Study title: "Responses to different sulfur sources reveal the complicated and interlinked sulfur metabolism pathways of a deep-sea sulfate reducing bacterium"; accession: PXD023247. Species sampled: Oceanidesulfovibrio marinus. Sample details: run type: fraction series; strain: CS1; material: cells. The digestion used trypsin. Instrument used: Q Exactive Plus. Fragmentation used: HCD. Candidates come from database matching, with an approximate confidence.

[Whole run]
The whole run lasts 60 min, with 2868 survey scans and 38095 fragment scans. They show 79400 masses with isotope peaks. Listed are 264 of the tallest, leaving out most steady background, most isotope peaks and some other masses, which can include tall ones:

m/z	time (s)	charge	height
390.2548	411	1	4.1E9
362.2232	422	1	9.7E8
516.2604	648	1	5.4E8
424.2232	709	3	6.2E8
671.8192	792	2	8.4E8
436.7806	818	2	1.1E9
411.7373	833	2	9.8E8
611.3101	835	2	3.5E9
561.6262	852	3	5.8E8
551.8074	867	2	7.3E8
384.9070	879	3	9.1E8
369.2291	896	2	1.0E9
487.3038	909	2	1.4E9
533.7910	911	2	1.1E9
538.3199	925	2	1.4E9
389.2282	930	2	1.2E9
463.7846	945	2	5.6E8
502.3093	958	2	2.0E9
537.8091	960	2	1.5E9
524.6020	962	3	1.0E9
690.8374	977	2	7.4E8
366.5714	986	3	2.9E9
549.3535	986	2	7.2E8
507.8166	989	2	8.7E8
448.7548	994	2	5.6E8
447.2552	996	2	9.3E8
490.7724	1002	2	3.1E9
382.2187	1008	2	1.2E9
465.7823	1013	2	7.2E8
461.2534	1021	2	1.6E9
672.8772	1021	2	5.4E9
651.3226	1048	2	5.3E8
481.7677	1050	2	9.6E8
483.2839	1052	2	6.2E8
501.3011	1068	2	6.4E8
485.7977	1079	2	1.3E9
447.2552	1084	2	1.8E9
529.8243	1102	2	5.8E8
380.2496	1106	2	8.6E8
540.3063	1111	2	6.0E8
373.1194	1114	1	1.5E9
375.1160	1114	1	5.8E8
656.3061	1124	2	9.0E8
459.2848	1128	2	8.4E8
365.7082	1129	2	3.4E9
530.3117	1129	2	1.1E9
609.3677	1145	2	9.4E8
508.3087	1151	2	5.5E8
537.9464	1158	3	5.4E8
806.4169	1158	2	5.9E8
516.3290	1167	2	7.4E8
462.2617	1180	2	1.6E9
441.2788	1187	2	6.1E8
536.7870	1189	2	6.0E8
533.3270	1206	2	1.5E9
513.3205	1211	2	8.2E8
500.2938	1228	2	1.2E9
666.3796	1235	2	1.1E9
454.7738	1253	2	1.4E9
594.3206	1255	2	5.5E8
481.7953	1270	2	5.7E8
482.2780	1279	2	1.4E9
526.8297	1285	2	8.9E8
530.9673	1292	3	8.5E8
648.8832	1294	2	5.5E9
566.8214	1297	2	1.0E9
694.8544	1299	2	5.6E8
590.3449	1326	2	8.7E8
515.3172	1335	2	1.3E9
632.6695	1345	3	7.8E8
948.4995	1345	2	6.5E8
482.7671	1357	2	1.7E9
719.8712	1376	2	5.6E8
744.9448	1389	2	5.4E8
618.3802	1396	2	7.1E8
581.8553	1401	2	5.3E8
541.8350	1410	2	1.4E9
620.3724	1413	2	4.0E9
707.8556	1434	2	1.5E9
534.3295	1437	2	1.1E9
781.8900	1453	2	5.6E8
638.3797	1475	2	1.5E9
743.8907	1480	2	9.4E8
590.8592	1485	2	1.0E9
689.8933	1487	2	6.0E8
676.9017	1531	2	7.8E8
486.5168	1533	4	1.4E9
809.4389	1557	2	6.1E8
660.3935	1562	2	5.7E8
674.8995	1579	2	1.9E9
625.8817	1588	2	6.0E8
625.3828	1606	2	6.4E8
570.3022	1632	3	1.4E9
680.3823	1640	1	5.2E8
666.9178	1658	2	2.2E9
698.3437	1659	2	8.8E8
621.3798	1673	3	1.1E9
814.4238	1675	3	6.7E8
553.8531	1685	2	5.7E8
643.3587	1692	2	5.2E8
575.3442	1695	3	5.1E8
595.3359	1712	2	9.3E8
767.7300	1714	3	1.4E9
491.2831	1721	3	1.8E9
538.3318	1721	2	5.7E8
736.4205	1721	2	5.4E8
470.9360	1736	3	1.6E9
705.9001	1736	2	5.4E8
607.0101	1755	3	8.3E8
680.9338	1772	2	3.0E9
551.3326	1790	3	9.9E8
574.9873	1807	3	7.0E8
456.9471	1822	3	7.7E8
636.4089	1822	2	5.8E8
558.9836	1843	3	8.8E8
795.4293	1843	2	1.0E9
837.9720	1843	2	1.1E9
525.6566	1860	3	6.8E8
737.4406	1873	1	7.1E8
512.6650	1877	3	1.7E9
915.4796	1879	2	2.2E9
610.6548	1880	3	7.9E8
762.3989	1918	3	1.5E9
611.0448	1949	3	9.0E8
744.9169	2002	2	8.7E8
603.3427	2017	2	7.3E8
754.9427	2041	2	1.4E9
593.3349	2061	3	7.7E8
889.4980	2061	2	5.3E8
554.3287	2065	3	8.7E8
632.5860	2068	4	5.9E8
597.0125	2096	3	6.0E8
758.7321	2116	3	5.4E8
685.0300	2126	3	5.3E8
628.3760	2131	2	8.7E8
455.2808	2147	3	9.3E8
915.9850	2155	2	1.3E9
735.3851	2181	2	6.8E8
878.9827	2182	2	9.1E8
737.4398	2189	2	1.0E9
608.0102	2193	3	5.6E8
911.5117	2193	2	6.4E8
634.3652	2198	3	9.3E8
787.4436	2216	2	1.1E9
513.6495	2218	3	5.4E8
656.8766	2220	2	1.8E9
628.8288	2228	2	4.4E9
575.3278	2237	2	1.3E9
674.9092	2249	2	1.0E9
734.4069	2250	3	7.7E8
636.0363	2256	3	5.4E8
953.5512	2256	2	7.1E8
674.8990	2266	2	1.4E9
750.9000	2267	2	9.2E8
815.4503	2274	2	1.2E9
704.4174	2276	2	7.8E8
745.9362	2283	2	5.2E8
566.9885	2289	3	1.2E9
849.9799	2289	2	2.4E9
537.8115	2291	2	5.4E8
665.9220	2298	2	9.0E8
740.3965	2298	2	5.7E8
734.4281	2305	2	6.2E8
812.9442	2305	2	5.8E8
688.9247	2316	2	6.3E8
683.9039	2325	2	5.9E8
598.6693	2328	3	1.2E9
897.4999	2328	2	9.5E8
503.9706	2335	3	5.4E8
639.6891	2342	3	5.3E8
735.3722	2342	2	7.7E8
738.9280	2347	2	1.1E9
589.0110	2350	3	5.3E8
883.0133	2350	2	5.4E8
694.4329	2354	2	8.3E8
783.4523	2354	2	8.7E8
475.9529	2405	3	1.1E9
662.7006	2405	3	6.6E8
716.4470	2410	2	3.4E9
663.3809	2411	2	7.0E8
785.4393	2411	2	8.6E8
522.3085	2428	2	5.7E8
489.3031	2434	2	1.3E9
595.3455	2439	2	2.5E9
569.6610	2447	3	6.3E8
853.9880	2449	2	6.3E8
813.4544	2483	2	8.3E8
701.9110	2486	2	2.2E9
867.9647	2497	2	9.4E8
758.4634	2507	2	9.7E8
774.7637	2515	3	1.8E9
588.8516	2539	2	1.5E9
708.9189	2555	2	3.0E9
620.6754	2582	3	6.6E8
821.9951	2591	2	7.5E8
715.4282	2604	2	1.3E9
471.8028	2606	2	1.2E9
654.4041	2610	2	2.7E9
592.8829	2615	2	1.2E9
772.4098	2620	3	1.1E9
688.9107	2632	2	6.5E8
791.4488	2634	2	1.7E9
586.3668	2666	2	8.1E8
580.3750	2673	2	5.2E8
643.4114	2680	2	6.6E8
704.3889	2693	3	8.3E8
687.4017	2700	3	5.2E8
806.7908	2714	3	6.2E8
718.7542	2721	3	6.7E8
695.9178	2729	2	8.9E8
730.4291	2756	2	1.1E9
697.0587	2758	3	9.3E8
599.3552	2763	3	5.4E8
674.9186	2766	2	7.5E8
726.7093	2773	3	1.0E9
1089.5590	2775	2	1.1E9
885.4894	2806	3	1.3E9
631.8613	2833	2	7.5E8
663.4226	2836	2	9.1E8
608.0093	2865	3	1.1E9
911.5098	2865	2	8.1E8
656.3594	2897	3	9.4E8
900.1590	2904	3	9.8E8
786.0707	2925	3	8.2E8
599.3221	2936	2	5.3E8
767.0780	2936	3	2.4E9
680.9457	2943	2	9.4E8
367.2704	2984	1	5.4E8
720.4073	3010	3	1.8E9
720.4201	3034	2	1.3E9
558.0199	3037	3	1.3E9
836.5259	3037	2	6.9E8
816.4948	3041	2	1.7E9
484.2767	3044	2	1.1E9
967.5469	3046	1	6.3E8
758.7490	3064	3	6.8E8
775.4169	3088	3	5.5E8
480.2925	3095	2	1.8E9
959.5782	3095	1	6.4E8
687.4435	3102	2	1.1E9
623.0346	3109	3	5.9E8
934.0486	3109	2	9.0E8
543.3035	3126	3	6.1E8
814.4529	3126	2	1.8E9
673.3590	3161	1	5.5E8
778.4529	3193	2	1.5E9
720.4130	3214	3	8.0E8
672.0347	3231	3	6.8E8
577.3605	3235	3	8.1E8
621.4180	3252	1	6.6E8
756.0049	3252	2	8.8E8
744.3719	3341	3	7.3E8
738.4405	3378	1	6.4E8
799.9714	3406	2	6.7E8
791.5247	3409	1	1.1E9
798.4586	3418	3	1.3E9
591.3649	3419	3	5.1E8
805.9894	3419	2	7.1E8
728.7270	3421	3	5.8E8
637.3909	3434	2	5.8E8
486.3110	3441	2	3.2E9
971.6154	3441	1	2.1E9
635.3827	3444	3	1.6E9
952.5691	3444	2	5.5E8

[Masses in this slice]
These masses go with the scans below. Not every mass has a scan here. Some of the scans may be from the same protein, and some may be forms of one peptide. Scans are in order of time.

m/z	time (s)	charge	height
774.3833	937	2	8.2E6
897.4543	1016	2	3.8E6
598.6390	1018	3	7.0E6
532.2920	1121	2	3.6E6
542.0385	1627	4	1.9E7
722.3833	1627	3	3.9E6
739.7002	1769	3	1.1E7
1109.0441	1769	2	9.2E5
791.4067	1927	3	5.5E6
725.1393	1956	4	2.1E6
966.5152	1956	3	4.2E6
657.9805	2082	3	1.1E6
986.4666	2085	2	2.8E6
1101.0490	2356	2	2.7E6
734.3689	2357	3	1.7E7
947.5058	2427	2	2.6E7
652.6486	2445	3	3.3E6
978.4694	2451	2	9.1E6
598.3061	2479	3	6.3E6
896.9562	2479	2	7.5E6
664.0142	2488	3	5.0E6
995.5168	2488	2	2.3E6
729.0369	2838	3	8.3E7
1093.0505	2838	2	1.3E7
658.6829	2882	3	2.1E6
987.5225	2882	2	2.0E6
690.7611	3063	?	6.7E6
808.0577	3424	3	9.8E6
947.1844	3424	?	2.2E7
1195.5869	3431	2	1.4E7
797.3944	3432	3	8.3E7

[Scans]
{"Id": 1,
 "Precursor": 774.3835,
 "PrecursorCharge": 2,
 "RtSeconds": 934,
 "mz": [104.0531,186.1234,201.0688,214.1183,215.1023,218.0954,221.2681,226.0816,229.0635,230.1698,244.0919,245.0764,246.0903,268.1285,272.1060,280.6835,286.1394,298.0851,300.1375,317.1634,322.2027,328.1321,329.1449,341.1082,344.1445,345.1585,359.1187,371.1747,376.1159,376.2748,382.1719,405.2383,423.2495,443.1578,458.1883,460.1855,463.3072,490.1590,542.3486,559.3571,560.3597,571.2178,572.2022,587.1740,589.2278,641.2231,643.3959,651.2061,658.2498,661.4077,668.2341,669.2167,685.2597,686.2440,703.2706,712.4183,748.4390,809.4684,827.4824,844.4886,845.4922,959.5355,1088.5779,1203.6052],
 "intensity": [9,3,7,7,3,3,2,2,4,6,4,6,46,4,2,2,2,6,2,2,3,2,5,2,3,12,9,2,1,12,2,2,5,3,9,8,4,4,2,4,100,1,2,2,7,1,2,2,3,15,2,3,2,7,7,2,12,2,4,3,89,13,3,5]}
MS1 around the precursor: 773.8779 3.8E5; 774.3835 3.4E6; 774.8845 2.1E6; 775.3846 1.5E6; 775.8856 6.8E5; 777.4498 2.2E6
Candidates, best first:
1. MNVDENPSTPSK[+229.1629]: 99%
Source protein: Thioredoxin (trxA, A0A6P1ZII2)
Fragment ions:
y1 376.2748
y2 463.3072
y3 560.3597
y4 661.4077
y5 748.4390
y6 845.4922
y6^2 423.2495
y7 959.5355
y8 1088.5779
y9 1203.6052
b2 246.0903
b3 345.1585
b4 460.1855
b5 589.2278
b6 703.2706
y3-H2O 542.3486
y4-H2O 643.3959
y6-H2O 827.4824
b2-NH3 229.0635
b3-NH3 328.1321
b4-NH3 443.1578
b5-H2O 571.2178
b5-NH3 572.2022
b6-H2O 685.2597
b6-NH3 686.2440
a2 218.0954
a3 317.1634
int NV-CO 186.1234
int NV 214.1183
int VD 215.1023
int EN-H2O 226.0816
int EN 244.0919
int DE 245.0764
int PST-H2O 268.1285
int PST 286.1394
int NVD 329.1449
int DEN-H2O 341.1082
int VDE 344.1445
int DEN 359.1187
int NVDE 458.1883
immonium M 104.0531
whole tag 230.1698

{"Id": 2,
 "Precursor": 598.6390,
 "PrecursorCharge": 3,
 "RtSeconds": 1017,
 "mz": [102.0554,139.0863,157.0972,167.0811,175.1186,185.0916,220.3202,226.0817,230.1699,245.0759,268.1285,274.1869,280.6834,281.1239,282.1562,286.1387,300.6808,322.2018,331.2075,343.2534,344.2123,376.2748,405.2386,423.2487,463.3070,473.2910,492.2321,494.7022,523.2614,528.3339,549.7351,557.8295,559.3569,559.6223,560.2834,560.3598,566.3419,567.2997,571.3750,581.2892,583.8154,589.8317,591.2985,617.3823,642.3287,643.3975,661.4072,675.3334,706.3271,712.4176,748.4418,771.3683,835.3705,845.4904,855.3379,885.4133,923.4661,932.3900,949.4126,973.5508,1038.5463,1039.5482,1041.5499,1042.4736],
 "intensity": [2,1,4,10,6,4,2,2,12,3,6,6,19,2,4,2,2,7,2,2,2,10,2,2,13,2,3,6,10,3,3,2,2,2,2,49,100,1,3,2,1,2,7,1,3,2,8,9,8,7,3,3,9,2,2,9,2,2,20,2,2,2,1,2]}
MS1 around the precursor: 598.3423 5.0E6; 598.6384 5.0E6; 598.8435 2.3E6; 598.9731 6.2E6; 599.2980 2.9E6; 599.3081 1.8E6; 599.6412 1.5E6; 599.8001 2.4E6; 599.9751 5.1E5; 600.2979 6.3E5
Relative to scan 1, the neutral mass is about 246.14 Da heavier. Shared peaks include that scan's y1, y2, y3, y4, y5, y6 and y6^2. Moved by the same mass: scan 1's b2 to 492.2321, b3 to 591.2985, b4 to 706.3271, b5 to 835.3705, b6 to 949.4126.
Candidates, best first:
1. [+229.1629]-M[+15.9949]N[+0.9840]VDENPSTPSK[+229.1629]: 99%
Source protein: Thioredoxin (trxA, A0A6P1ZII2)
Fragment ions:
y1 376.2748
y2 463.3070
y3 560.3598
y3^2 280.6834
y4 661.4072
y4^2 331.2075
y5 748.4418
y6 845.4904
y6^2 423.2487
b2 492.2321
b3 591.2985
b4 706.3271
b5 835.3705
b6 949.4126
y4-H2O 643.3975
y4-H2O^2 322.2018
b4-CH4SO 642.3287
b5-CH4SO 771.3683
b6-CH4SO 885.4133
b6-NH3 932.3900
int PST-H2O 268.1285
int PST 286.1387
immonium E 102.0554
whole tag 230.1699

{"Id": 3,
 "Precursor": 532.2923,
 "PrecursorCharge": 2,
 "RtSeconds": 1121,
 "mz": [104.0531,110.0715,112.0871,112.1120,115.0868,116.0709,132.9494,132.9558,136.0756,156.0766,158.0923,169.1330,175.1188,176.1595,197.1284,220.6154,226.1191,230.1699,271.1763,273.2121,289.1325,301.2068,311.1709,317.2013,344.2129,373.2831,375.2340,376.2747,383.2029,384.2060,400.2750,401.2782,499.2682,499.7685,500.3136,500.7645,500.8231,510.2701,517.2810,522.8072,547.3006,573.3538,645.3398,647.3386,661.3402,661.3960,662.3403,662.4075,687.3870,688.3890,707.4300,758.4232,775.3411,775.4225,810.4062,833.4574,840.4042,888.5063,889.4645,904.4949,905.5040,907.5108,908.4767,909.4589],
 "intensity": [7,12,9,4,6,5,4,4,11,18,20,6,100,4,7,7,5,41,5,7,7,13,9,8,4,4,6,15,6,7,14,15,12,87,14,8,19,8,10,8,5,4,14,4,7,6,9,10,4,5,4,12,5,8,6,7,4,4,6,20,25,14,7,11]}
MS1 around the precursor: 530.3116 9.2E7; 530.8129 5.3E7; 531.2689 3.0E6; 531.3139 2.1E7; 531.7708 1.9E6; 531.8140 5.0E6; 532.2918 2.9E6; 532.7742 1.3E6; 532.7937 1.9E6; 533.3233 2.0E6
Candidates, best first:
1. [+229.1629]-SAEQLMR: 95%
Source protein: diguanylate cyclase (DQK91_03080, A0A6P1ZML7)
Fragment ions:
y1 175.1188
y4 547.3006
b1 317.2013
b3 517.2810
b4 645.3398
b5 758.4232
b6 889.4645
y1-NH3 158.0923
y2-NH3 289.1325
b3-H2O 499.2682
immonium M 104.0531
immonium R-NH3 112.0871
whole tag 230.1699

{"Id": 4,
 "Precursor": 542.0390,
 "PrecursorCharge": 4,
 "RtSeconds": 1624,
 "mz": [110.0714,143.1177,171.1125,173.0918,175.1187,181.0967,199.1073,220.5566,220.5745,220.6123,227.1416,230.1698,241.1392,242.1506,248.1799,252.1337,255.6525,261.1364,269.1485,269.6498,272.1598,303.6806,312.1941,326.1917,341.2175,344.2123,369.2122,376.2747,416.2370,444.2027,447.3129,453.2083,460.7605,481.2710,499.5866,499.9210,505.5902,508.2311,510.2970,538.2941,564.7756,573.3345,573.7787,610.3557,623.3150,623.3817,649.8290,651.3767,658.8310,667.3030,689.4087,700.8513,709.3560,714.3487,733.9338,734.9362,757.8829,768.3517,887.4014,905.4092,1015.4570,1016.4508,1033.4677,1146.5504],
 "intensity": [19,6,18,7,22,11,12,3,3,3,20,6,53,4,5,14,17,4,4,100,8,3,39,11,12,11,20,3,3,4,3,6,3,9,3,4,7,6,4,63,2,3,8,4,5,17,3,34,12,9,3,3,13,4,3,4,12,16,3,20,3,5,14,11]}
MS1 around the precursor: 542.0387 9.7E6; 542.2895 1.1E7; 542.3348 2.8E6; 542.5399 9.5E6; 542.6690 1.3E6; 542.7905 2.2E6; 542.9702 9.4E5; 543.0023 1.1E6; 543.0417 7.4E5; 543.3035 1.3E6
Candidates, best first:
1. [+229.1629]-NHGIPTAVIQHTEFTDR: 99%
Source protein: Phosphoribosylglycinamide formyltransferase (purN, A0A6P1ZHU8)
Fragment ions:
y1 175.1187
y5 667.3030
y6 768.3517
y7 905.4092
y7^2 453.2083
y8 1033.4677
y9 1146.5504
y9^2 573.7787
y10^2 623.3150
y11^2 658.8310
y12^2 709.3560
y13^2 757.8829
y13^3 505.5902
b1 344.2123
b2 481.2710
b2^2 241.1392
b3 538.2941
b3^2 269.6498
b4 651.3767
b4^2 326.1917
b7^2 460.7605
b8^2 510.2970
y7-H2O 887.4014
y7-H2O^2 444.2027
y8-H2O 1015.4570
y8-H2O^2 508.2311
y9-H2O^2 564.7756
y11-H2O^2 649.8290
b3-NH3^2 261.1364
b6-H2O^2 416.2370
a4 623.3817
int GI-CO 143.1177
int GI 171.1125
int TA 173.0918
int PT-H2O 181.0967
int PT 199.1073
int IQ 242.1506
int TAV 272.1598
int VIQ 341.2175
int GIPT 369.2122
int PTAVIQ 610.3557
immonium H 110.0714
whole tag 230.1698

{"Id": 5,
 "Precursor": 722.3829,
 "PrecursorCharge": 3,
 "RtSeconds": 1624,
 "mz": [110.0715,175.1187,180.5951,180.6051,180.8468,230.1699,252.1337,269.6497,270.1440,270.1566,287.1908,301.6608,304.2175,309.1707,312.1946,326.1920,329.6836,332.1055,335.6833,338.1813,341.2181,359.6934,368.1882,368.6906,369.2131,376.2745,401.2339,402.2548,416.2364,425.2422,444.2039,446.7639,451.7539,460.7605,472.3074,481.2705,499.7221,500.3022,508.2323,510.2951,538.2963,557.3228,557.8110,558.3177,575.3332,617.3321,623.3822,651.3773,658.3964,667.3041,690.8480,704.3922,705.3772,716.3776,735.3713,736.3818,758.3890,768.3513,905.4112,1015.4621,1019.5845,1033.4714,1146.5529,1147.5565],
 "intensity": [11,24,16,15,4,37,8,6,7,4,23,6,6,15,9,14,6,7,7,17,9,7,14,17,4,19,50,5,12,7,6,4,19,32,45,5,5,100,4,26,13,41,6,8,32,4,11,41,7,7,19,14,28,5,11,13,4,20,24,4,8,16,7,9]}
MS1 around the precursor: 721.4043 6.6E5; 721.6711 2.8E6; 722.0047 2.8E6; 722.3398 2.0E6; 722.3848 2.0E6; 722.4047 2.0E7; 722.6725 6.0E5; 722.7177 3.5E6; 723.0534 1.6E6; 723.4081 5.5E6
The same neutral mass as scan 4, at another charge and at about the same time. Recurring here: scan 4's b7^2, b8^2, y1, y5, y6, y7, y8 and y9.
Candidates, best first:
1. [+229.1629]-NHGIPTAVIQHTEFTDR: 99%
Source protein: Phosphoribosylglycinamide formyltransferase (purN, A0A6P1ZHU8)
Fragment ions:
y1 175.1187
y5 667.3041
y6 768.3513
y7 905.4112
y8 1033.4714
y9 1146.5529
b2 481.2705
b3 538.2963
b3^2 269.6497
b4 651.3773
b4^2 326.1920
b6^2 425.2422
b7^2 460.7605
b8 1019.5845
b8^2 510.2951
y7-H2O^2 444.2039
y8-H2O 1015.4621
y8-H2O^2 508.2323
b6-H2O^2 416.2364
b7-H2O^2 451.7539
b9-NH3^2 558.3177
a4 623.3822
precursor-H2O^3 716.3776
int PTA-H2O 252.1337
int PTA 270.1440
int VIQ 341.2181
int GIPT 369.2131
immonium H 110.0715
whole tag 230.1699
y9 13C 1147.5565

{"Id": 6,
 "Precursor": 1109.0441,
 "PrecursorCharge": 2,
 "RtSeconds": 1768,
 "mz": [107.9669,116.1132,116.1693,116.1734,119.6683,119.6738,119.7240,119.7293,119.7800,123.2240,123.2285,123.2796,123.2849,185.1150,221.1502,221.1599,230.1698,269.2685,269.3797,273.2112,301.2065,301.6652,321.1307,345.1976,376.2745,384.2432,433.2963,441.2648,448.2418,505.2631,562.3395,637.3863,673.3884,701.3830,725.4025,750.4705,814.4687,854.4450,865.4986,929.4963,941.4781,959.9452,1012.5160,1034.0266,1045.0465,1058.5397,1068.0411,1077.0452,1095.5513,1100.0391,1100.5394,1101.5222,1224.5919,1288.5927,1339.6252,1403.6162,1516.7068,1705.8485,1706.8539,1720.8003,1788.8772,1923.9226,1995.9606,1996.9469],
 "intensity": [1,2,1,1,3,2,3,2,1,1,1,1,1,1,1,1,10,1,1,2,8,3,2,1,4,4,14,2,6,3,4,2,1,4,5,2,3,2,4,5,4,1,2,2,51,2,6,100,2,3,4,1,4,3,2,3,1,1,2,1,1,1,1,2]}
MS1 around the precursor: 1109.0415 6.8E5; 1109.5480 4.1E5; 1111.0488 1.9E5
Candidates, best first:
1. [+229.1629]-AM[+15.9949]GPVIDEM[+15.9949]ASEYEGK[+229.1629]: 99%
Source protein: Thioredoxin (trxA, A0A6P1ZII2)
Fragment ions:
y1 376.2745
y2 433.2963
y3 562.3395
y4 725.4025
y5 854.4450
y6 941.4781
y7 1012.5160
y9 1288.5927
y10 1403.6162
y11 1516.7068
b1 301.2065
b2 448.2418
b3 505.2631
b5 701.3830
b6 814.4687
b7 929.4963
b8 1058.5397
y8-CH4SO 1095.5513
y9-CH4SO 1224.5919
y10-CH4SO 1339.6252
y14-CH4SO 1705.8485
b2-CH4SO 384.2432
b3-CH4SO 441.2648
b5-CH4SO 637.3863
b6-CH4SO 750.4705
b7-CH4SO 865.4986
b14-CH4SO 1720.8003
a1 273.2112
a5 673.3884
precursor-CH4SO^2 1077.0452
precursor-H2O^2 1100.0391
precursor-NH3^2 1100.5394
whole tag 230.1698
y14-CH4SO 13C 1706.8539

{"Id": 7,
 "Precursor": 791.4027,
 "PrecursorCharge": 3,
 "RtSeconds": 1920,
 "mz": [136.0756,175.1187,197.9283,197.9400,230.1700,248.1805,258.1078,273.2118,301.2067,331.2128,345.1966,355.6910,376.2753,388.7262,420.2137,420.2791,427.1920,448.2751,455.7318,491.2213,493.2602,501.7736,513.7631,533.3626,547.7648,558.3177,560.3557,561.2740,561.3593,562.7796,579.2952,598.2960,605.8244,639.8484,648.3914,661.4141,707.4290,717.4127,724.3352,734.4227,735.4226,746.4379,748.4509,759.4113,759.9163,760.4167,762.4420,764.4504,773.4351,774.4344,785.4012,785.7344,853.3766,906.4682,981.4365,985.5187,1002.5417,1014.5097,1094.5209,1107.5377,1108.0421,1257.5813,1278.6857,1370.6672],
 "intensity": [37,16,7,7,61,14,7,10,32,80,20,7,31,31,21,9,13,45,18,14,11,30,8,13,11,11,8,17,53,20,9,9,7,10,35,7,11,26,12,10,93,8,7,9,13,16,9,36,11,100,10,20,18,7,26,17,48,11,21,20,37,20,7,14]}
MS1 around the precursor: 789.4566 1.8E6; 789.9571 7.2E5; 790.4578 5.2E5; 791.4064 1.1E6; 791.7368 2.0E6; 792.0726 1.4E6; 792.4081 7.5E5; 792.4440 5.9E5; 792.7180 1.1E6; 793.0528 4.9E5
Candidates, best first:
1. [+229.1629]-DSEYEQLYIPEDREK[+229.1629]: 90%
Source protein: Uncharacterized protein (DQK91_06460, A0A6P1ZJQ5)
Fragment ions:
y1 376.2753
y3 661.4141
y3^2 331.2128
y4^2 388.7262
y6 1002.5417
y6^2 501.7736
y7^2 558.3177
y8 1278.6857
y8^2 639.8484
y10^2 760.4167
y12^2 906.4682
y14^2 1014.5097
b1 345.1966
b3 561.2740
b4 724.3352
b5 853.3766
b6 981.4365
b7 1094.5209
b8 1257.5813
b9 1370.6672
y6-NH3 985.5187
y6-NH3^2 493.2602
precursor-H2O^3 785.4012
precursor-NH3^3 785.7344
immonium Y 136.0756
whole tag 230.1700

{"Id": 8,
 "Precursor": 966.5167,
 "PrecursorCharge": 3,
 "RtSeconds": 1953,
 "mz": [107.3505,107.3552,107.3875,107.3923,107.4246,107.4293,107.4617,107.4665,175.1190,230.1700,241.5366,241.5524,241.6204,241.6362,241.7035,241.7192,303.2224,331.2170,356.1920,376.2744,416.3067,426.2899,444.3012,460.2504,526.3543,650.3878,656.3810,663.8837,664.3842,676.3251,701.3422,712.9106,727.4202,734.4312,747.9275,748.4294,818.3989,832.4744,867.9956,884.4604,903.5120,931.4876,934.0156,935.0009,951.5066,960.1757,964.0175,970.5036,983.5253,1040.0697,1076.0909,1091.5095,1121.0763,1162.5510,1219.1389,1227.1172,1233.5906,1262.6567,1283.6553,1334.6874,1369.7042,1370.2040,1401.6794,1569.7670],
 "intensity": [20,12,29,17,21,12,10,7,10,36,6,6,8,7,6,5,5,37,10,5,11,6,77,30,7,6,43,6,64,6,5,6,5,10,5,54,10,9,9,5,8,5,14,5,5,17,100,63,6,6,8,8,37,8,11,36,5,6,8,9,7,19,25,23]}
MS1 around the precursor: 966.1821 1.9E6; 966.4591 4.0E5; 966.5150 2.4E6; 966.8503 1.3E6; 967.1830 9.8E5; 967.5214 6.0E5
Candidates, best first:
1. [+229.1629]-TLPDAGADK[+229.1629]PAPAAAC[+57.0215]IAASESPTR isolated at M+1: 99%
Source protein: diguanylate cyclase (DQK91_03080, A0A6P1ZML7)
Fragment ions:
y1 175.1190
y4 460.2504
y6 676.3251
y8 818.3989
y9 931.4876
y10 1091.5095
y11 1162.5510
y12 1233.5906
y14 1401.6794
y14^2 701.3422
y16 1569.7670
y17^2 964.0175
y21^2 1121.0763
y23^2 1227.1172
y24^2 1283.6553
b1 331.2170
b2 444.3012
b4 656.3810
b5 727.4202
b8 970.5036
b9^2 664.3842
b10^2 712.9106
b11^2 748.4294
b13^2 832.4744
b14^2 867.9956
b15^2 903.5120
b16^2 983.5253
b17^2 1040.0697
b21^2 1219.1389
b22^2 1262.6567
y3-NH3 356.1920
b2-H2O 426.2899
a1 303.2224
a2 416.3067
precursor-H2O^3 960.1757
int K[+229.1629]PA 526.3543
whole tag 230.1700

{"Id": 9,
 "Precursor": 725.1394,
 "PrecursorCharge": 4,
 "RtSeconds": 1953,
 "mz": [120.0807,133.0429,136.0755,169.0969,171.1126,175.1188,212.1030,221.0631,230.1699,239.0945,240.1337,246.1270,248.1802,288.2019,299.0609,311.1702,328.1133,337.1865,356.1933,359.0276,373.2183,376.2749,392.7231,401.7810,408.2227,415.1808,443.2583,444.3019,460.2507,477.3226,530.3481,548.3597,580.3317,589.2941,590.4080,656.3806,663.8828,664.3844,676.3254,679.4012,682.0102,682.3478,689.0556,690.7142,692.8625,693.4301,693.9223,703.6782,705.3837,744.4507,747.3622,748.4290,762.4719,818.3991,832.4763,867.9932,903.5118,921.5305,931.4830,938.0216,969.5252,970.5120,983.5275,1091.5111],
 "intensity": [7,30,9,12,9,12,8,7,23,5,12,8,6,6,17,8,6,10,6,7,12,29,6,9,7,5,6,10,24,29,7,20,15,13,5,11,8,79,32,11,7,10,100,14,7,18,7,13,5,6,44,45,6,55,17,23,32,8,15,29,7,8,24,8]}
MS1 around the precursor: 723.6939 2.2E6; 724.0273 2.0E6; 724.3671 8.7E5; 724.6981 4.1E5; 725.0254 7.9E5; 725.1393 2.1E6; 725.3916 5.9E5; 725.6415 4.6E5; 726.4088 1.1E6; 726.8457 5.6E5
Candidates, best first:
1. [+229.1629]-TLPDAGADK[+229.1629]PAPAAAC[+57.0215]IAASESPTR isolated at M+1: 99%
Source protein: diguanylate cyclase (DQK91_03080, A0A6P1ZML7)
Fragment ions:
y1 175.1188
y3 373.2183
y4 460.2507
y5 589.2941
y6 676.3254
y7 747.3622
y8 818.3991
y9 931.4830
y10 1091.5111
b2 444.3019
b4 656.3806
b8 970.5120
b9^2 664.3844
b11^2 748.4290
b13^2 832.4763
b14^2 867.9932
b15^2 903.5118
b16^2 983.5275
y3-NH3 356.1933
int PA 169.0969
int APA 240.1337
int APAA 311.1702
int PAPA 337.1865
int PAPAA 408.2227
int ESPT 415.1808
immonium C(cam) 133.0429
whole tag 230.1699

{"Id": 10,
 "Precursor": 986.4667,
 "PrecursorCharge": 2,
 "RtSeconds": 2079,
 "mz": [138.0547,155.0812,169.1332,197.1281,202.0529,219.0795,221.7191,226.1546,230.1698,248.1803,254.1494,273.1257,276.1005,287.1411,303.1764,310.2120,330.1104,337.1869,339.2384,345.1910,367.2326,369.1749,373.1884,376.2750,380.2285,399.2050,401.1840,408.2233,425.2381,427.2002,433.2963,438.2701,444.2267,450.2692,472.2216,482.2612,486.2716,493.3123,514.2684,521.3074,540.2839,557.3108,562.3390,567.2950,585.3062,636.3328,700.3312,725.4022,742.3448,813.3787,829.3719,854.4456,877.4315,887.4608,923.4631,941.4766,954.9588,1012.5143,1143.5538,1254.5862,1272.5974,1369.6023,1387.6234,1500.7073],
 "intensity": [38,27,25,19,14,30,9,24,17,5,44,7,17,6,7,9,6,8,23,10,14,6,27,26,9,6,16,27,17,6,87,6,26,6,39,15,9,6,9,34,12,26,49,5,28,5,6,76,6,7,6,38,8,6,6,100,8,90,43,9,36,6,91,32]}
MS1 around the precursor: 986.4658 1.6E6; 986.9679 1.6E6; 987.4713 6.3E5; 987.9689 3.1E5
Compared with scan 6, this peptide measures about 245.15 Da lighter. Recurring here: that scan's y1, y2, y3, y4, y5, y6 and y7.
Candidates, best first:
1. AM[+15.9949]GPVIDEMASEYEGK[+229.1629]: 99%
Source protein: Thioredoxin (trxA, A0A6P1ZII2)
Fragment ions:
y1 376.2750
y2 433.2963
y3 562.3390
y4 725.4022
y5 854.4456
y6 941.4766
y7 1012.5143
y8 1143.5538
y9 1272.5974
y10 1387.6234
y11 1500.7073
y14^2 877.4315
b2 219.0795
b3 276.1005
b5 472.2216
b6 585.3062
b7 700.3312
b8 829.3719
y6-H2O 923.4631
y9-H2O 1254.5862
y10-H2O 1369.6023
y11-NH3^2 742.3448
b2-CH4SO 155.0812
b5-CH4SO 408.2233
b6-CH4SO 521.3074
b6-H2O 567.2950
b7-CH4SO 636.3328
a5 444.2267
a6 557.3108
int PV-CO 169.1332
int PV 197.1281
int GPV 254.1494
int PVI 310.2120
int GPVI 367.2326
int M[+15.9949]GPV 401.1840
int PVID 425.2381
whole tag 230.1698

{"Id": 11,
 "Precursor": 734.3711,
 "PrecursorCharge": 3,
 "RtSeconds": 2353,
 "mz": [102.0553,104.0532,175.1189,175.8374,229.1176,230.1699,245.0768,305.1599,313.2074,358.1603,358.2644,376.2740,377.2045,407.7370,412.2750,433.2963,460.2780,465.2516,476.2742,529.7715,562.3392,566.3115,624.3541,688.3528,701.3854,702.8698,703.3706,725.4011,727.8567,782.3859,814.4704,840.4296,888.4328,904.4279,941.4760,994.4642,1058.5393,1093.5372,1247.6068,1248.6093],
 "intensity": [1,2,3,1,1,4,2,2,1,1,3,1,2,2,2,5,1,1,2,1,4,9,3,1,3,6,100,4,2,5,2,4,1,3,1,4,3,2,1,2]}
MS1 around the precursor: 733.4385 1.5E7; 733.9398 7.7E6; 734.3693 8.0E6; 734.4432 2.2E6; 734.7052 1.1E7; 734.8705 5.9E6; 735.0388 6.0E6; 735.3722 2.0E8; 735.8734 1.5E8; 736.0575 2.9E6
Compared with scan 6, the neutral mass is about 15.98 Da lighter. Recurring here: scan 6's b5, b6, b8, y1, y2, y3, y4 and y6.
Candidates, best first:
1. [+229.1629]-AM[+15.9949]GPVIDEMASEYEGK[+229.1629]: 90%
Source protein: Thioredoxin (trxA, A0A6P1ZII2)
Fragment ions:
y1 376.2740
y2 433.2963
y3 562.3392
y4 725.4011
y6 941.4760
b5 701.3854
b6 814.4704
b8 1058.5393
y1-H2O 358.2644
immonium E 102.0553
immonium M 104.0532
whole tag 230.1699

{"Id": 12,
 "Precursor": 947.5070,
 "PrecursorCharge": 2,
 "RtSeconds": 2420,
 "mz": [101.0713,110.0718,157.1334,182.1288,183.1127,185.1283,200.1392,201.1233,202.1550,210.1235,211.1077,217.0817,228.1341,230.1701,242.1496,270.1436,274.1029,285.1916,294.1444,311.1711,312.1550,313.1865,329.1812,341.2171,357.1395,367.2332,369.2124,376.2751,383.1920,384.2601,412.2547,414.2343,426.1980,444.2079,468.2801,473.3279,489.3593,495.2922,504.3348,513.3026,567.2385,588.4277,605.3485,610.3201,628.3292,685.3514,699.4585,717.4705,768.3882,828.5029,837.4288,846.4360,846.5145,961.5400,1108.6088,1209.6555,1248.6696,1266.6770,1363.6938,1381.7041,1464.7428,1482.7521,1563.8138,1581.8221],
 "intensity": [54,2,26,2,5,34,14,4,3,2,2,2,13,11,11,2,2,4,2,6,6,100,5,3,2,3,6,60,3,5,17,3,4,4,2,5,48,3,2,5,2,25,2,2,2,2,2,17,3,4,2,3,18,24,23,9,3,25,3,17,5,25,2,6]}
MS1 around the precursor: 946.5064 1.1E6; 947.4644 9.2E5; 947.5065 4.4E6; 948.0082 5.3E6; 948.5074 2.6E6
Candidates, best first:
1. ALQVTDGTFDEEVLK[+229.1629]: 99%
Source protein: Thioredoxin (trxA, A0A6P1ZII2)
Fragment ions:
y1 376.2751
y2 489.3593
y3 588.4277
y4 717.4705
y5 846.5145
y6 961.5400
y7 1108.6088
y8 1209.6555
y9 1266.6770
y10 1381.7041
y11 1482.7521
y12 1581.8221
b2 185.1283
b3 313.1865
b4 412.2547
b5 513.3026
b6 628.3292
b7 685.3514
y4-H2O 699.4585
y5-H2O 828.5029
y9-H2O 1248.6696
y10-H2O 1363.6938
y11-H2O 1464.7428
y12-H2O 1563.8138
y13-H2O^2 846.4360
b5-H2O 495.2922
b6-H2O 610.3201
b8-H2O 768.3882
a2 157.1334
a3 285.1916
a4 384.2601
int VT-H2O 183.1127
int QV-CO 200.1392
int VT 201.1233
int TD 217.0817
int QV 228.1341
int LQ 242.1496
int TDG 274.1029
int QVT-H2O 311.1711
int QVT 329.1812
int LQV 341.2171
int QVTD 444.2079
immonium Q 101.0713
whole tag 230.1701

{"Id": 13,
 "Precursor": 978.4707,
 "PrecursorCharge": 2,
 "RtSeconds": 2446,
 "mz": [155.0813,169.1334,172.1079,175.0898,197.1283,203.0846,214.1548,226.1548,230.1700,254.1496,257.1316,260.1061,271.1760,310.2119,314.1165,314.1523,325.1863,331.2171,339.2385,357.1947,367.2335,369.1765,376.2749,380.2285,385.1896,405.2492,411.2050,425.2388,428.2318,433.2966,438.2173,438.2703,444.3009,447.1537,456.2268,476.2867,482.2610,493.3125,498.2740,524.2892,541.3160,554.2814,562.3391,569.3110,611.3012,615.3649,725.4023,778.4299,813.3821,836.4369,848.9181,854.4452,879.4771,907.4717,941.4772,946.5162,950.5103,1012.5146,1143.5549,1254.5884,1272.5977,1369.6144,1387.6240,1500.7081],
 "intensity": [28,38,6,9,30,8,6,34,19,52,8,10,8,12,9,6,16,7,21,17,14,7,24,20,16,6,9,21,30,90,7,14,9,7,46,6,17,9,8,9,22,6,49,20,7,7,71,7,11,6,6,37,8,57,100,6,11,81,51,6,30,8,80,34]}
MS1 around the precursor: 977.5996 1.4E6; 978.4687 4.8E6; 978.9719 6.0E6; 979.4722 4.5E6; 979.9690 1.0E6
Against scan 10, this peptide measures about 15.99 Da lighter. Recurring here: scan 10's y4, y5, y6, y7, y8, y9, y10 and y11. Shifted by that mass: scan 10's b2 to 203.0846, b3 to 260.1061, b5 to 456.2268, b6 to 569.3110, b8 to 813.3821.
Candidates, best first:
1. AMGPVIDEMASEYEGK[+229.1629]: 99%
Source protein: Thioredoxin (trxA, A0A6P1ZII2)
Fragment ions:
y1 376.2749
y2 433.2966
y3 562.3391
y4 725.4023
y5 854.4452
y6 941.4772
y7 1012.5146
y8 1143.5549
y9 1272.5977
y10 1387.6240
y11 1500.7081
y13^2 848.9181
b2 203.0846
b3 260.1061
b5 456.2268
b6 569.3110
b8 813.3821
y5-H2O 836.4369
y9-H2O 1254.5884
y10-H2O 1369.6144
b5-H2O 438.2173
a2 175.0898
a5 428.2318
a6 541.3160
int GP 155.0813
int PV-CO 169.1334
int PV 197.1283
int GPV 254.1496
int PVI 310.2119
int GPVI 367.2335
int MGPV 385.1896
int PVID 425.2388
int DEMA 447.1537
int PVIDE 554.2814
whole tag 230.1700

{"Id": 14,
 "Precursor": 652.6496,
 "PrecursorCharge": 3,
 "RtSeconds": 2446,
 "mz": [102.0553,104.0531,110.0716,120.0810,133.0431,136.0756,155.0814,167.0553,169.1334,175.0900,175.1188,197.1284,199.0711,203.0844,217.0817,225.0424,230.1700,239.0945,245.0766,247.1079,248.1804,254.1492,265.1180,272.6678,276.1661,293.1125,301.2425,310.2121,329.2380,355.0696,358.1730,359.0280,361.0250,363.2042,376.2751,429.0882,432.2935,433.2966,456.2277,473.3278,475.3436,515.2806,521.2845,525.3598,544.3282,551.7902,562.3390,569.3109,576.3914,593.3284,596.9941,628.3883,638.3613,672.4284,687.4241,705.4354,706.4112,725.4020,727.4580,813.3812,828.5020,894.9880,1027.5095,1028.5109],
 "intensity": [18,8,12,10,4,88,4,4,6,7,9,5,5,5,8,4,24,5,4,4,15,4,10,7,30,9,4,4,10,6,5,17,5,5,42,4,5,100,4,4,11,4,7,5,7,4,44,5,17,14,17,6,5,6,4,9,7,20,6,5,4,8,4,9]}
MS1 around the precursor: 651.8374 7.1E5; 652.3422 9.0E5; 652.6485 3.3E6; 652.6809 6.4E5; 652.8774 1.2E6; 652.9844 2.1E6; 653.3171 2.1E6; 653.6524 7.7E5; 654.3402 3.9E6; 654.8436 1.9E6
Same neutral mass as scan 13, at another charge and at about the same time. Recurring here: scan 13's b2, b5, b6, b8, y1, y2, y3 and y4.
Candidates, best first:
1. AMGPVIDEMASEYEGK[+229.1629]: 99%
Source protein: Thioredoxin (trxA, A0A6P1ZII2)
Fragment ions:
y1 376.2751
y2 433.2966
y3 562.3390
y4 725.4020
y4^2 363.2042
b2 203.0844
b5 456.2277
b6 569.3109
b8 813.3812
y3-H2O 544.3282
y3-H2O^2 272.6678
a2 175.0900
int GP 155.0814
int PV-CO 169.1334
int PV 197.1284
int SE-H2O 199.0711
int SE 217.0817
int DE 245.0766
int GPV 254.1492
int EY-CO 265.1180
int EY 293.1125
int PVI 310.2121
immonium E 102.0553
immonium M 104.0531
immonium Y 136.0756
whole tag 230.1700

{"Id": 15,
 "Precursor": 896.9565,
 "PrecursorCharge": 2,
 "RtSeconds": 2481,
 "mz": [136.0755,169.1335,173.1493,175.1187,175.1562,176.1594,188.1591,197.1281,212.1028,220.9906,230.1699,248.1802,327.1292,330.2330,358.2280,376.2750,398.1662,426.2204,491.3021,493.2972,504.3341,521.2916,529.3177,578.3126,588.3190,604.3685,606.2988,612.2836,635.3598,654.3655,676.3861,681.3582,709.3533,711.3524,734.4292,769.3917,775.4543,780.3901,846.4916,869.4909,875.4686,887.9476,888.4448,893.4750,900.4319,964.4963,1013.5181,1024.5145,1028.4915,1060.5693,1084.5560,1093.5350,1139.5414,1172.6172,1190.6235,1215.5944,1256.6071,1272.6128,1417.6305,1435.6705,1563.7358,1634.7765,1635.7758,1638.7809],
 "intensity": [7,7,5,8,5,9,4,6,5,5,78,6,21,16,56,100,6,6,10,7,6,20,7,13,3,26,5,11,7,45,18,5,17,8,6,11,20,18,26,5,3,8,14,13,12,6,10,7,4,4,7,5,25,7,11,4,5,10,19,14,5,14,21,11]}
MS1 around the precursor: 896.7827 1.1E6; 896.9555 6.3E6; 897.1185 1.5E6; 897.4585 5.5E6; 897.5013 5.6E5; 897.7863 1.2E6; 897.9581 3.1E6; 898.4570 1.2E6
Candidates, best first:
1. [+229.1629]-QYGMALMDYDK[+229.1629]: 99%
Source protein: Tetratricopeptide repeat protein (DQK91_09365, A0A6P1ZHP8)
Fragment ions:
y1 376.2750
y2 491.3021
y3 654.3655
y4 769.3917
y5 900.4319
y6 1013.5181
y7 1084.5560
y8 1215.5944
y9 1272.6128
y10 1435.6705
b1 358.2280
b2 521.2916
b3 578.3126
b4 709.3533
b5 780.3901
b6 893.4750
b7 1024.5145
b8 1139.5414
b10 1417.6305
b6-H2O 875.4686
a1 330.2330
a2 493.2972
a4 681.3582
precursor-H2O^2 887.9476
precursor-NH3^2 888.4448
immonium Y 136.0755
whole tag 230.1699
Looks chimeric with: [+229.1629]-EYLVGQGVDPMK[+229.1629] [z=2] - y3 604.3685, b3 635.3598, b4 734.4292, y8 1060.5693, b9 1190.6235

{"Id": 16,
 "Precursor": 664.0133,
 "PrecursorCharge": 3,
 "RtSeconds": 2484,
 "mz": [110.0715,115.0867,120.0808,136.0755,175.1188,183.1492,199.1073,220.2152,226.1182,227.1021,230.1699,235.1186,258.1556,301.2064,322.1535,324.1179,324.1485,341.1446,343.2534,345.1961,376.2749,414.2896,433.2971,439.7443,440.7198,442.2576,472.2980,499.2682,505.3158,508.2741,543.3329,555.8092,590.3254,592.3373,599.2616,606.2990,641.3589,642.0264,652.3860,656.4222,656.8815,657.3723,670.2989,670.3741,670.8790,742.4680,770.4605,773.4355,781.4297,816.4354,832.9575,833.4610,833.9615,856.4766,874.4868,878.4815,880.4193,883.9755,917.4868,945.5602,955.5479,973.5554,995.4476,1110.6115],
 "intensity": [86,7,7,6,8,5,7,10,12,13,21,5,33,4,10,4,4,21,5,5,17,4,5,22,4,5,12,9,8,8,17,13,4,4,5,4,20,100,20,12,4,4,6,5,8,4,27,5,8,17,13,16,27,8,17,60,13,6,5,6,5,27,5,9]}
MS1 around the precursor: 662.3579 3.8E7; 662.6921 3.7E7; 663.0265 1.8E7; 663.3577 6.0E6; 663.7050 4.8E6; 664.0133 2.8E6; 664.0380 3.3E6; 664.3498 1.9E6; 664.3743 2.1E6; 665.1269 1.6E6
Candidates, best first:
1. [+229.1629]-AIELNPQDPLAYM[+15.9949]NR: 90%
Source protein: Tetratricopeptide repeat protein (DQK91_09365, A0A6P1ZHP8)
Fragment ions:
y1 175.1188
y4 599.2616
y5 670.2989
y7 880.4193
y7^2 440.7198
y8 995.4476
b1 301.2064
b2 414.2896
b3 543.3329
b4 656.4222
b5 770.4605
b8 1110.6115
y5-CH4SO 606.2990
y7-CH4SO 816.4354
a5 742.4680
immonium Y 136.0755
whole tag 230.1699
Looks chimeric with: [+229.1629]-IEPFGTVHPEFEK[+229.1629] [z=3] - y1 376.2749, b2 472.2980, y2 505.3158, y3 652.3860, b5 773.4355, y4 781.4297, b6 874.4868, y5 878.4815, b7 973.5554

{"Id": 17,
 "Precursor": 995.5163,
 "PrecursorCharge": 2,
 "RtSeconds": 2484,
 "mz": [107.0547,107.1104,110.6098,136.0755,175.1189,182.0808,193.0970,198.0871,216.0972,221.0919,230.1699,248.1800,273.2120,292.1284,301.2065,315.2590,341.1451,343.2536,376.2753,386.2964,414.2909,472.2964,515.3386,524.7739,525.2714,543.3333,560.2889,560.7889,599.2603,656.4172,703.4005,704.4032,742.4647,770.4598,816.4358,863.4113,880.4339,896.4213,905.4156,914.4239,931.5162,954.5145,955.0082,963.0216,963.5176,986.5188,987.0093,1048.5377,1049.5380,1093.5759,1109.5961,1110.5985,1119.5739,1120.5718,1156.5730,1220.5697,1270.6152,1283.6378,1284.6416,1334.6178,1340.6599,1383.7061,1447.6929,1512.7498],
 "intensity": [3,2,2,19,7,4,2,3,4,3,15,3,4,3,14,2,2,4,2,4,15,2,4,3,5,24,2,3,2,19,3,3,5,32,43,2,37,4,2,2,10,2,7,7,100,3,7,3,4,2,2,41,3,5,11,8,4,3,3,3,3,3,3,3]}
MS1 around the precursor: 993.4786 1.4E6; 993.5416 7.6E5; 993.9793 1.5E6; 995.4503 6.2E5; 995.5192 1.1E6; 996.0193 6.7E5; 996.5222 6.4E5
Same neutral mass as scan 16, at another charge and at about the same time. Recurring here: that scan's b2, b3, b4, b5, b8, y1, y4 and y7.
Candidates, best first:
1. [+229.1629]-AIELNPQDPLAYM[+15.9949]NR: 99%
Source protein: Tetratricopeptide repeat protein (DQK91_09365, A0A6P1ZHP8)
Fragment ions:
y1 175.1189
y4 599.2603
y7 880.4339
y10 1220.5697
y11 1334.6178
y12 1447.6929
b1 301.2065
b2 414.2909
b3 543.3333
b4 656.4172
b5 770.4598
b8 1110.5985
y7-CH4SO 816.4358
y7-NH3 863.4113
y10-CH4SO 1156.5730
y11-CH4SO 1270.6152
y12-CH4SO 1383.7061
y13-CH4SO 1512.7498
b8-NH3 1093.5759
a1 273.2120
a2 386.2964
a3 515.3386
a5 742.4647
precursor-CH4SO^2 963.5176
precursor-H2O^2 986.5188
precursor-NH3^2 987.0093
int PQD 341.1451
immonium Y 136.0755
whole tag 230.1699

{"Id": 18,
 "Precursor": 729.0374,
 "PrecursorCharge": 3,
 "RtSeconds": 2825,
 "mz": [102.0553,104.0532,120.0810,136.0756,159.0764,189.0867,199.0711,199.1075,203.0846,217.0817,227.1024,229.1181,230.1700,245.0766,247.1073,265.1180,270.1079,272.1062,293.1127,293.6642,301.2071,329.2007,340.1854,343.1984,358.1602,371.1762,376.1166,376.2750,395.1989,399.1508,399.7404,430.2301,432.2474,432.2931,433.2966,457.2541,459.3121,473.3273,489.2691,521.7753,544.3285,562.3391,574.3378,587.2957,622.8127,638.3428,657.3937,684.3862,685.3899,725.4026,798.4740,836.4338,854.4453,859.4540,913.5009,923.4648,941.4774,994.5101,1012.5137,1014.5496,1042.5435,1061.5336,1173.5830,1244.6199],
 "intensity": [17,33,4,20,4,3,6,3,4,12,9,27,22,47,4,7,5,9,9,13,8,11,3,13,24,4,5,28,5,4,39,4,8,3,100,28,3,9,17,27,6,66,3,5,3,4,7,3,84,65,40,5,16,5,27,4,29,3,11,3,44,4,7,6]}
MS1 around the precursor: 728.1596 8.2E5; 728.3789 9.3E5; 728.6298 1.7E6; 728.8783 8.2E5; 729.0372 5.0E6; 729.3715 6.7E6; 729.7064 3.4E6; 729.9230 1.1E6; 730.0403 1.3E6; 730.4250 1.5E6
Compared with scan 14, the neutral mass is about 229.16 Da heavier. Recurring here: scan 14's y1, y2, y3 and y4. Moved by the same mass: scan 14's b2 to 432.2474, b5 to 685.3899, b6 to 798.4740, b8 to 1042.5435.
Candidates, best first:
1. [+229.1629]-AMGPVIDEMASEYEGK[+229.1629]: 99%
Source protein: Thioredoxin (trxA, A0A6P1ZII2)
Fragment ions:
y1 376.2750
y2 433.2966
y3 562.3391
y4 725.4026
y5 854.4453
y6 941.4774
y7 1012.5137
b1 301.2071
b2 432.2474
b3 489.2691
b5 685.3899
b6 798.4740
b7 913.5009
b8 1042.5435
b9 1173.5830
b10 1244.6199
y3-H2O 544.3285
y5-H2O 836.4338
y6-H2O 923.4648
y7-H2O 994.5101
a5 657.3937
a8 1014.5496
int AS 159.0764
int SE-CO 189.0867
int SE-H2O 199.0711
int MA 203.0846
int SE 217.0817
int ID 229.1181
int DE 245.0766
int EY-CO 265.1180
int EY 293.1127
int IDE 358.1602
int DEM 376.1166
immonium E 102.0553
immonium M 104.0532
immonium Y 136.0756
whole tag 230.1700

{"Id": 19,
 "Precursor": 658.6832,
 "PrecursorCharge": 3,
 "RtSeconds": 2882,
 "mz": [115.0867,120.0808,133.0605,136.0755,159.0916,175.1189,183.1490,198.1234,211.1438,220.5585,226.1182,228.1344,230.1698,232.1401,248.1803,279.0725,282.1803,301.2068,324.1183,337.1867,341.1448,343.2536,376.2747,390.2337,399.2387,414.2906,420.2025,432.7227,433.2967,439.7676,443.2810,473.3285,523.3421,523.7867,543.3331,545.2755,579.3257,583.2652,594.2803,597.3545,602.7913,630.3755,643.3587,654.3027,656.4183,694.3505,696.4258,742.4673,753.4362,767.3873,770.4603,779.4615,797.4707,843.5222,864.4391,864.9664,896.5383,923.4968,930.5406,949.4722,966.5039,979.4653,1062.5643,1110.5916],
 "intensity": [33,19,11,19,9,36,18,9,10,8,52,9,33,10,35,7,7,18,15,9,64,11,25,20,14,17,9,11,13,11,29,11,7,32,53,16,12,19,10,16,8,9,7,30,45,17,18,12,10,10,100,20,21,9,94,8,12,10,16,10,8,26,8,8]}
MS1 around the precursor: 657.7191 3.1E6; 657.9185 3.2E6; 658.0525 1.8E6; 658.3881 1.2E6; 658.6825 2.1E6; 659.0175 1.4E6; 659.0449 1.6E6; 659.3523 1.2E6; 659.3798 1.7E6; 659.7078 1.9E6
Compared with scan 17, this peptide measures about 15.99 Da lighter. The peaks in common include scan 17's b1, b2, b3, b4, b5, b8 and y1. Moved by the same mass: scan 17's y4 to 583.2652, y7 to 864.4391.
Candidates, best first:
1. [+229.1629]-AIELNPQDPLAYMNR: 99%
Source protein: Tetratricopeptide repeat protein (DQK91_09365, A0A6P1ZHP8)
Fragment ions:
y1 175.1189
y3 420.2025
y4 583.2652
y5 654.3027
y6 767.3873
y7 864.4391
y7^2 432.7227
y8 979.4653
y10^2 602.7913
b1 301.2068
b2 414.2906
b3 543.3331
b4 656.4183
b5 770.4603
b8 1110.5916
y10-NH3^2 594.2803
b5-NH3 753.4362
a5 742.4673
int PL-CO 183.1490
int PQ-CO 198.1234
int PL 211.1438
int PQ 226.1182
int LN 228.1344
int PLA 282.1803
int PQD 341.1448
immonium Y 136.0755
whole tag 230.1698

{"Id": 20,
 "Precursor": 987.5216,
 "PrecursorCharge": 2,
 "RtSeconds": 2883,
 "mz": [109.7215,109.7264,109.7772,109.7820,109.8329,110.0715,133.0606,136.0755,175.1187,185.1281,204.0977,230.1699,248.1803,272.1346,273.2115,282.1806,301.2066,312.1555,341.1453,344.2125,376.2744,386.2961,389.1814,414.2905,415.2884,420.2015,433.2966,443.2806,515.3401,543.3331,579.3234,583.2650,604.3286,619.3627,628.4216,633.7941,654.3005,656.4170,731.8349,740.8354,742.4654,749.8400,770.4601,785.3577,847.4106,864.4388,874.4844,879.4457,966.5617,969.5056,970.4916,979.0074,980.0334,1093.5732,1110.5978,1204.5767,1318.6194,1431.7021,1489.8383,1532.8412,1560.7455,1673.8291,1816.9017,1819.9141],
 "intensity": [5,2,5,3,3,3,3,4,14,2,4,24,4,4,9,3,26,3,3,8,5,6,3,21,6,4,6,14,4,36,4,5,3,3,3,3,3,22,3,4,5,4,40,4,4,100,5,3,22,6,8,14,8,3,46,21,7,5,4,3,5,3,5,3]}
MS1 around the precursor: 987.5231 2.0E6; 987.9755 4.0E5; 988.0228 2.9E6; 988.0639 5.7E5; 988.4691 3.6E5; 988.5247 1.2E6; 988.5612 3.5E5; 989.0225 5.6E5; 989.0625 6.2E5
The same neutral mass as scan 19, at another charge and at about the same time. Shared peaks include scan 19's b4, b5, b8, y1, y3, y4, y5 and y7.
Candidates, best first:
1. [+229.1629]-AIELNPQDPLAYMNR: 99%
Source protein: Tetratricopeptide repeat protein (DQK91_09365, A0A6P1ZHP8)
Fragment ions:
y1 175.1187
y3 420.2015
y4 583.2650
y5 654.3005
y7 864.4388
y10 1204.5767
y11 1318.6194
y12 1431.7021
y13 1560.7455
y14 1673.8291
b1 301.2066
b2 414.2905
b3 543.3331
b4 656.4170
b5 770.4601
b8 1110.5978
y2-NH3 272.1346
y7-NH3 847.4106
b8-NH3 1093.5732
a1 273.2115
a2 386.2961
a3 515.3401
a4 628.4216
a5 742.4654
precursor-NH3^2 979.0074
int LA 185.1281
int PLA 282.1806
int PQD 341.1453
immonium Y 136.0755
whole tag 230.1699

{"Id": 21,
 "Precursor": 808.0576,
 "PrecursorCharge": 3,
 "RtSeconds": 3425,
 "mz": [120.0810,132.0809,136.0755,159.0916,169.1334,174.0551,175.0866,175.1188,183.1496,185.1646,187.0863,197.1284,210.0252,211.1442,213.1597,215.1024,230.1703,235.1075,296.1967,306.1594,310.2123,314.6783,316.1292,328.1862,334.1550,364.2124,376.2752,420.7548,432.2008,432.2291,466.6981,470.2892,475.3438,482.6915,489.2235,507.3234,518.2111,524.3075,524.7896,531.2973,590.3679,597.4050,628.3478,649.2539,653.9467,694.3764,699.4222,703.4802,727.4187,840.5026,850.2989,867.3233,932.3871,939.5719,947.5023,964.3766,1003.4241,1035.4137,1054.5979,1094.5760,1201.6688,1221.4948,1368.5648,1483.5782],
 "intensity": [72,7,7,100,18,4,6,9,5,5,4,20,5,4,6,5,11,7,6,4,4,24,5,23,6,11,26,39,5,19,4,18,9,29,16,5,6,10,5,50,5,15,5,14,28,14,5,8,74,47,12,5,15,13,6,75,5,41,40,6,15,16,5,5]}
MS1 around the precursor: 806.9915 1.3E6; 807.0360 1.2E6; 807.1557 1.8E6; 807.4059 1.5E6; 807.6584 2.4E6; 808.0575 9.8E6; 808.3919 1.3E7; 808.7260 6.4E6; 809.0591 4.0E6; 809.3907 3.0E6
Candidates, best first:
1. [+229.1629]-SDVPVLVDFWAPW[+31.9898]C[+57.0215]GPC[+57.0215]R: 90%
Source protein: Thioredoxin (trxA, A0A6P1ZII2)
Fragment ions:
y1 175.1188
y3 432.2008
y4 489.2235
y5 649.2539
y6 867.3233
y7 964.3766
y7^2 482.6915
y8 1035.4137
y8^2 518.2111
y9 1221.4948
y10 1368.5648
y11 1483.5782
b2 432.2291
b3 531.2973
b4 628.3478
b5 727.4187
b6 840.5026
b7 939.5719
b8 1054.5979
b9 1201.6688
y6-NH3 850.2989
a5 699.4222
int VP-CO 169.1334
int VL-CO 185.1646
int VP 197.1284
int VL 213.1597
int DV 215.1024
int VPV 296.1967
int FW-CO 306.1594
int PVL 310.2123
int PW[+31.9898] 316.1292
int LVD 328.1862
int FW 334.1550
int PVLVD 524.3075
immonium F 120.0810
immonium W 159.0916
whole tag 230.1703

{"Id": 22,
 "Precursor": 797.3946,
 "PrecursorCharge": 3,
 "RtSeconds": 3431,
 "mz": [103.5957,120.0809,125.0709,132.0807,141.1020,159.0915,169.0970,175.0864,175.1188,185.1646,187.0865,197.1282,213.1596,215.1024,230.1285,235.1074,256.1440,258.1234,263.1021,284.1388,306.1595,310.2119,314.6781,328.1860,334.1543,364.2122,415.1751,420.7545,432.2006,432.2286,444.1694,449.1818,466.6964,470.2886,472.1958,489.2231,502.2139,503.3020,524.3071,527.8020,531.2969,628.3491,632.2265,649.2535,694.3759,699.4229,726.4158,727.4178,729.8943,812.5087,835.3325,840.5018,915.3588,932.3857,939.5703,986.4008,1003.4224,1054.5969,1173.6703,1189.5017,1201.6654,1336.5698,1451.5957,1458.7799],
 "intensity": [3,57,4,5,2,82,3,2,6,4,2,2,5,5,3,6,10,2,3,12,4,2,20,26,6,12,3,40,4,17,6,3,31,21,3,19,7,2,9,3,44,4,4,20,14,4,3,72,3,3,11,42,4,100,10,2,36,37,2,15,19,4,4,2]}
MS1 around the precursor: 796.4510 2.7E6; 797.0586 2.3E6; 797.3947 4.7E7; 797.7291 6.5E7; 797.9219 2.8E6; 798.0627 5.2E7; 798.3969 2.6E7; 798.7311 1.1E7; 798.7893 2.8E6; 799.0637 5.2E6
Relative to scan 21, this peptide measures about 31.99 Da lighter. Recurring here: scan 21's b6, b7, b8, b9, y1, y3, y4 and y5. Moved by the same mass, divided by the ion's charge: that scan's y6 to 835.3325, y7 to 932.3857, y7^2 to 466.6964, y8 to 1003.4224, y8^2 to 502.2139.
Candidates, best first:
1. [+229.1629]-SDVPVLVDFWAPWC[+57.0215]GPC[+57.0215]R: 99%
Source protein: Thioredoxin (trxA, A0A6P1ZII2)
Fragment ions:
y1 175.1188
y3 432.2006
y4 489.2231
y5 649.2535
y6 835.3325
y7 932.3857
y7^2 466.6964
y8 1003.4224
y8^2 502.2139
y9 1189.5017
y10 1336.5698
y11 1451.5957
b2 432.2286
b3 531.2969
b4 628.3491
b5 727.4178
b6 840.5018
b7 939.5703
b8 1054.5969
b9 1201.6654
b11 1458.7799
y3-NH3 415.1751
y4-NH3 472.1958
y5-NH3 632.2265
y7-NH3 915.3588
y8-NH3 986.4008
a3 503.3020
a5 699.4229
a6 812.5087
a9 1173.6703
int AP-CO 141.1020
int AP 169.0970
int VL-CO 185.1646
int VP 197.1282
int VL 213.1596
int DV 215.1024
int WA-CO 230.1285
int DF-CO 235.1074
int PW-CO 256.1440
int WA 258.1234
int DF 263.1021
int PW 284.1388
int FW-CO 306.1595
int PVL 310.2119
int LVD 328.1860
int FW 334.1543
int PWC[+57.0215] 444.1694
int DFW 449.1818
int PVLVD 524.3071
immonium F 120.0809
immonium W 159.0915

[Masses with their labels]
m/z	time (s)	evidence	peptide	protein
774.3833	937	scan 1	MNVDENPSTPSK[+229.1629]	trxA
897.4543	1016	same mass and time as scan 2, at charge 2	[+229.1629]-M[+15.9949]N[+0.9840]VDENPSTPSK[+229.1629]	trxA
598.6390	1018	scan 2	[+229.1629]-M[+15.9949]N[+0.9840]VDENPSTPSK[+229.1629]	trxA
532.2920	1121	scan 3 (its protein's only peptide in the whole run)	[+229.1629]-SAEQLMR	diguanylate cyclase (A0A6P1ZML7) (rests on one peptide)
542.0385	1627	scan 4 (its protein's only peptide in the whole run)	[+229.1629]-NHGIPTAVIQHTEFTDR	purN (rests on one peptide)
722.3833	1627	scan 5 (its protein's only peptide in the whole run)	[+229.1629]-NHGIPTAVIQHTEFTDR	purN (rests on one peptide)
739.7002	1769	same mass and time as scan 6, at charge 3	[+229.1629]-AM[+15.9949]GPVIDEM[+15.9949]ASEYEGK[+229.1629]	trxA
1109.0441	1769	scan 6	[+229.1629]-AM[+15.9949]GPVIDEM[+15.9949]ASEYEGK[+229.1629]	trxA
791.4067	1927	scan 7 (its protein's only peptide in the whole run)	[+229.1629]-DSEYEQLYIPEDREK[+229.1629]	Uncharacterized protein (A0A6P1ZJQ5) (rests on one peptide)
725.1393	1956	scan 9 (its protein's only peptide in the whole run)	[+229.1629]-TLPDAGADK[+229.1629]PAPAAAC[+57.0215]IAASESPTR isolated at M+1	diguanylate cyclase (A0A6P1ZML7) (rests on one peptide)
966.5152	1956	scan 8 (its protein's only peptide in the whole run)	[+229.1629]-TLPDAGADK[+229.1629]PAPAAAC[+57.0215]IAASESPTR isolated at M+1	diguanylate cyclase (A0A6P1ZML7) (rests on one peptide)
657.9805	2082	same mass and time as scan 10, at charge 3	AM[+15.9949]GPVIDEMASEYEGK[+229.1629]	trxA
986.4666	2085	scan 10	AM[+15.9949]GPVIDEMASEYEGK[+229.1629]	trxA
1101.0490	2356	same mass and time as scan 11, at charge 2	[+229.1629]-AM[+15.9949]GPVIDEMASEYEGK[+229.1629]	trxA
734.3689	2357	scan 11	[+229.1629]-AM[+15.9949]GPVIDEMASEYEGK[+229.1629]	trxA
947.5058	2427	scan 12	ALQVTDGTFDEEVLK[+229.1629]	trxA
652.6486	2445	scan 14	AMGPVIDEMASEYEGK[+229.1629]	trxA
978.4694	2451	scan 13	AMGPVIDEMASEYEGK[+229.1629]	trxA
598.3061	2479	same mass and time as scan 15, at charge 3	[+229.1629]-QYGMALMDYDK[+229.1629]	Tetratricopeptide repeat protein (A0A6P1ZHP8)
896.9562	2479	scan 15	[+229.1629]-QYGMALMDYDK[+229.1629]	Tetratricopeptide repeat protein (A0A6P1ZHP8)
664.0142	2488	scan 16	[+229.1629]-AIELNPQDPLAYM[+15.9949]NR	Tetratricopeptide repeat protein (A0A6P1ZHP8)
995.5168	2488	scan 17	[+229.1629]-AIELNPQDPLAYM[+15.9949]NR	Tetratricopeptide repeat protein (A0A6P1ZHP8)
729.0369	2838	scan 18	[+229.1629]-AMGPVIDEMASEYEGK[+229.1629]	trxA
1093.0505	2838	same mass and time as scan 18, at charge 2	[+229.1629]-AMGPVIDEMASEYEGK[+229.1629]	trxA
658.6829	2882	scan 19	[+229.1629]-AIELNPQDPLAYMNR	Tetratricopeptide repeat protein (A0A6P1ZHP8)
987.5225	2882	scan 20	[+229.1629]-AIELNPQDPLAYMNR	Tetratricopeptide repeat protein (A0A6P1ZHP8)
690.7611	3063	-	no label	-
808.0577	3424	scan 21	[+229.1629]-SDVPVLVDFWAPW[+31.9898]C[+57.0215]GPC[+57.0215]R	trxA
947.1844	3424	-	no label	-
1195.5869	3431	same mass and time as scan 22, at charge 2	[+229.1629]-SDVPVLVDFWAPWC[+57.0215]GPC[+57.0215]R	trxA
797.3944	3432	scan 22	[+229.1629]-SDVPVLVDFWAPWC[+57.0215]GPC[+57.0215]R	trxA

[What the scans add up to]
- Scans 1, 2, 6, 10, 11, 12, 13, 14, 18, 21 and 22: 4 peptides of Thioredoxin (trxA, A0A6P1ZII2). These scans cover residues 2-50 and 56-67 of its 106 residues.
- Scans 3, 8 and 9: 2 peptides of diguanylate cyclase (DQK91_03080, A0A6P1ZML7). These scans cover residues 2-8 and 52-76 of its 434 residues.
- Scans 15, 16, 17, 19 and 20: 2 peptides of Tetratricopeptide repeat protein (DQK91_09365, A0A6P1ZHP8). These scans cover residues 229-243 and 252-262 of its 342 residues.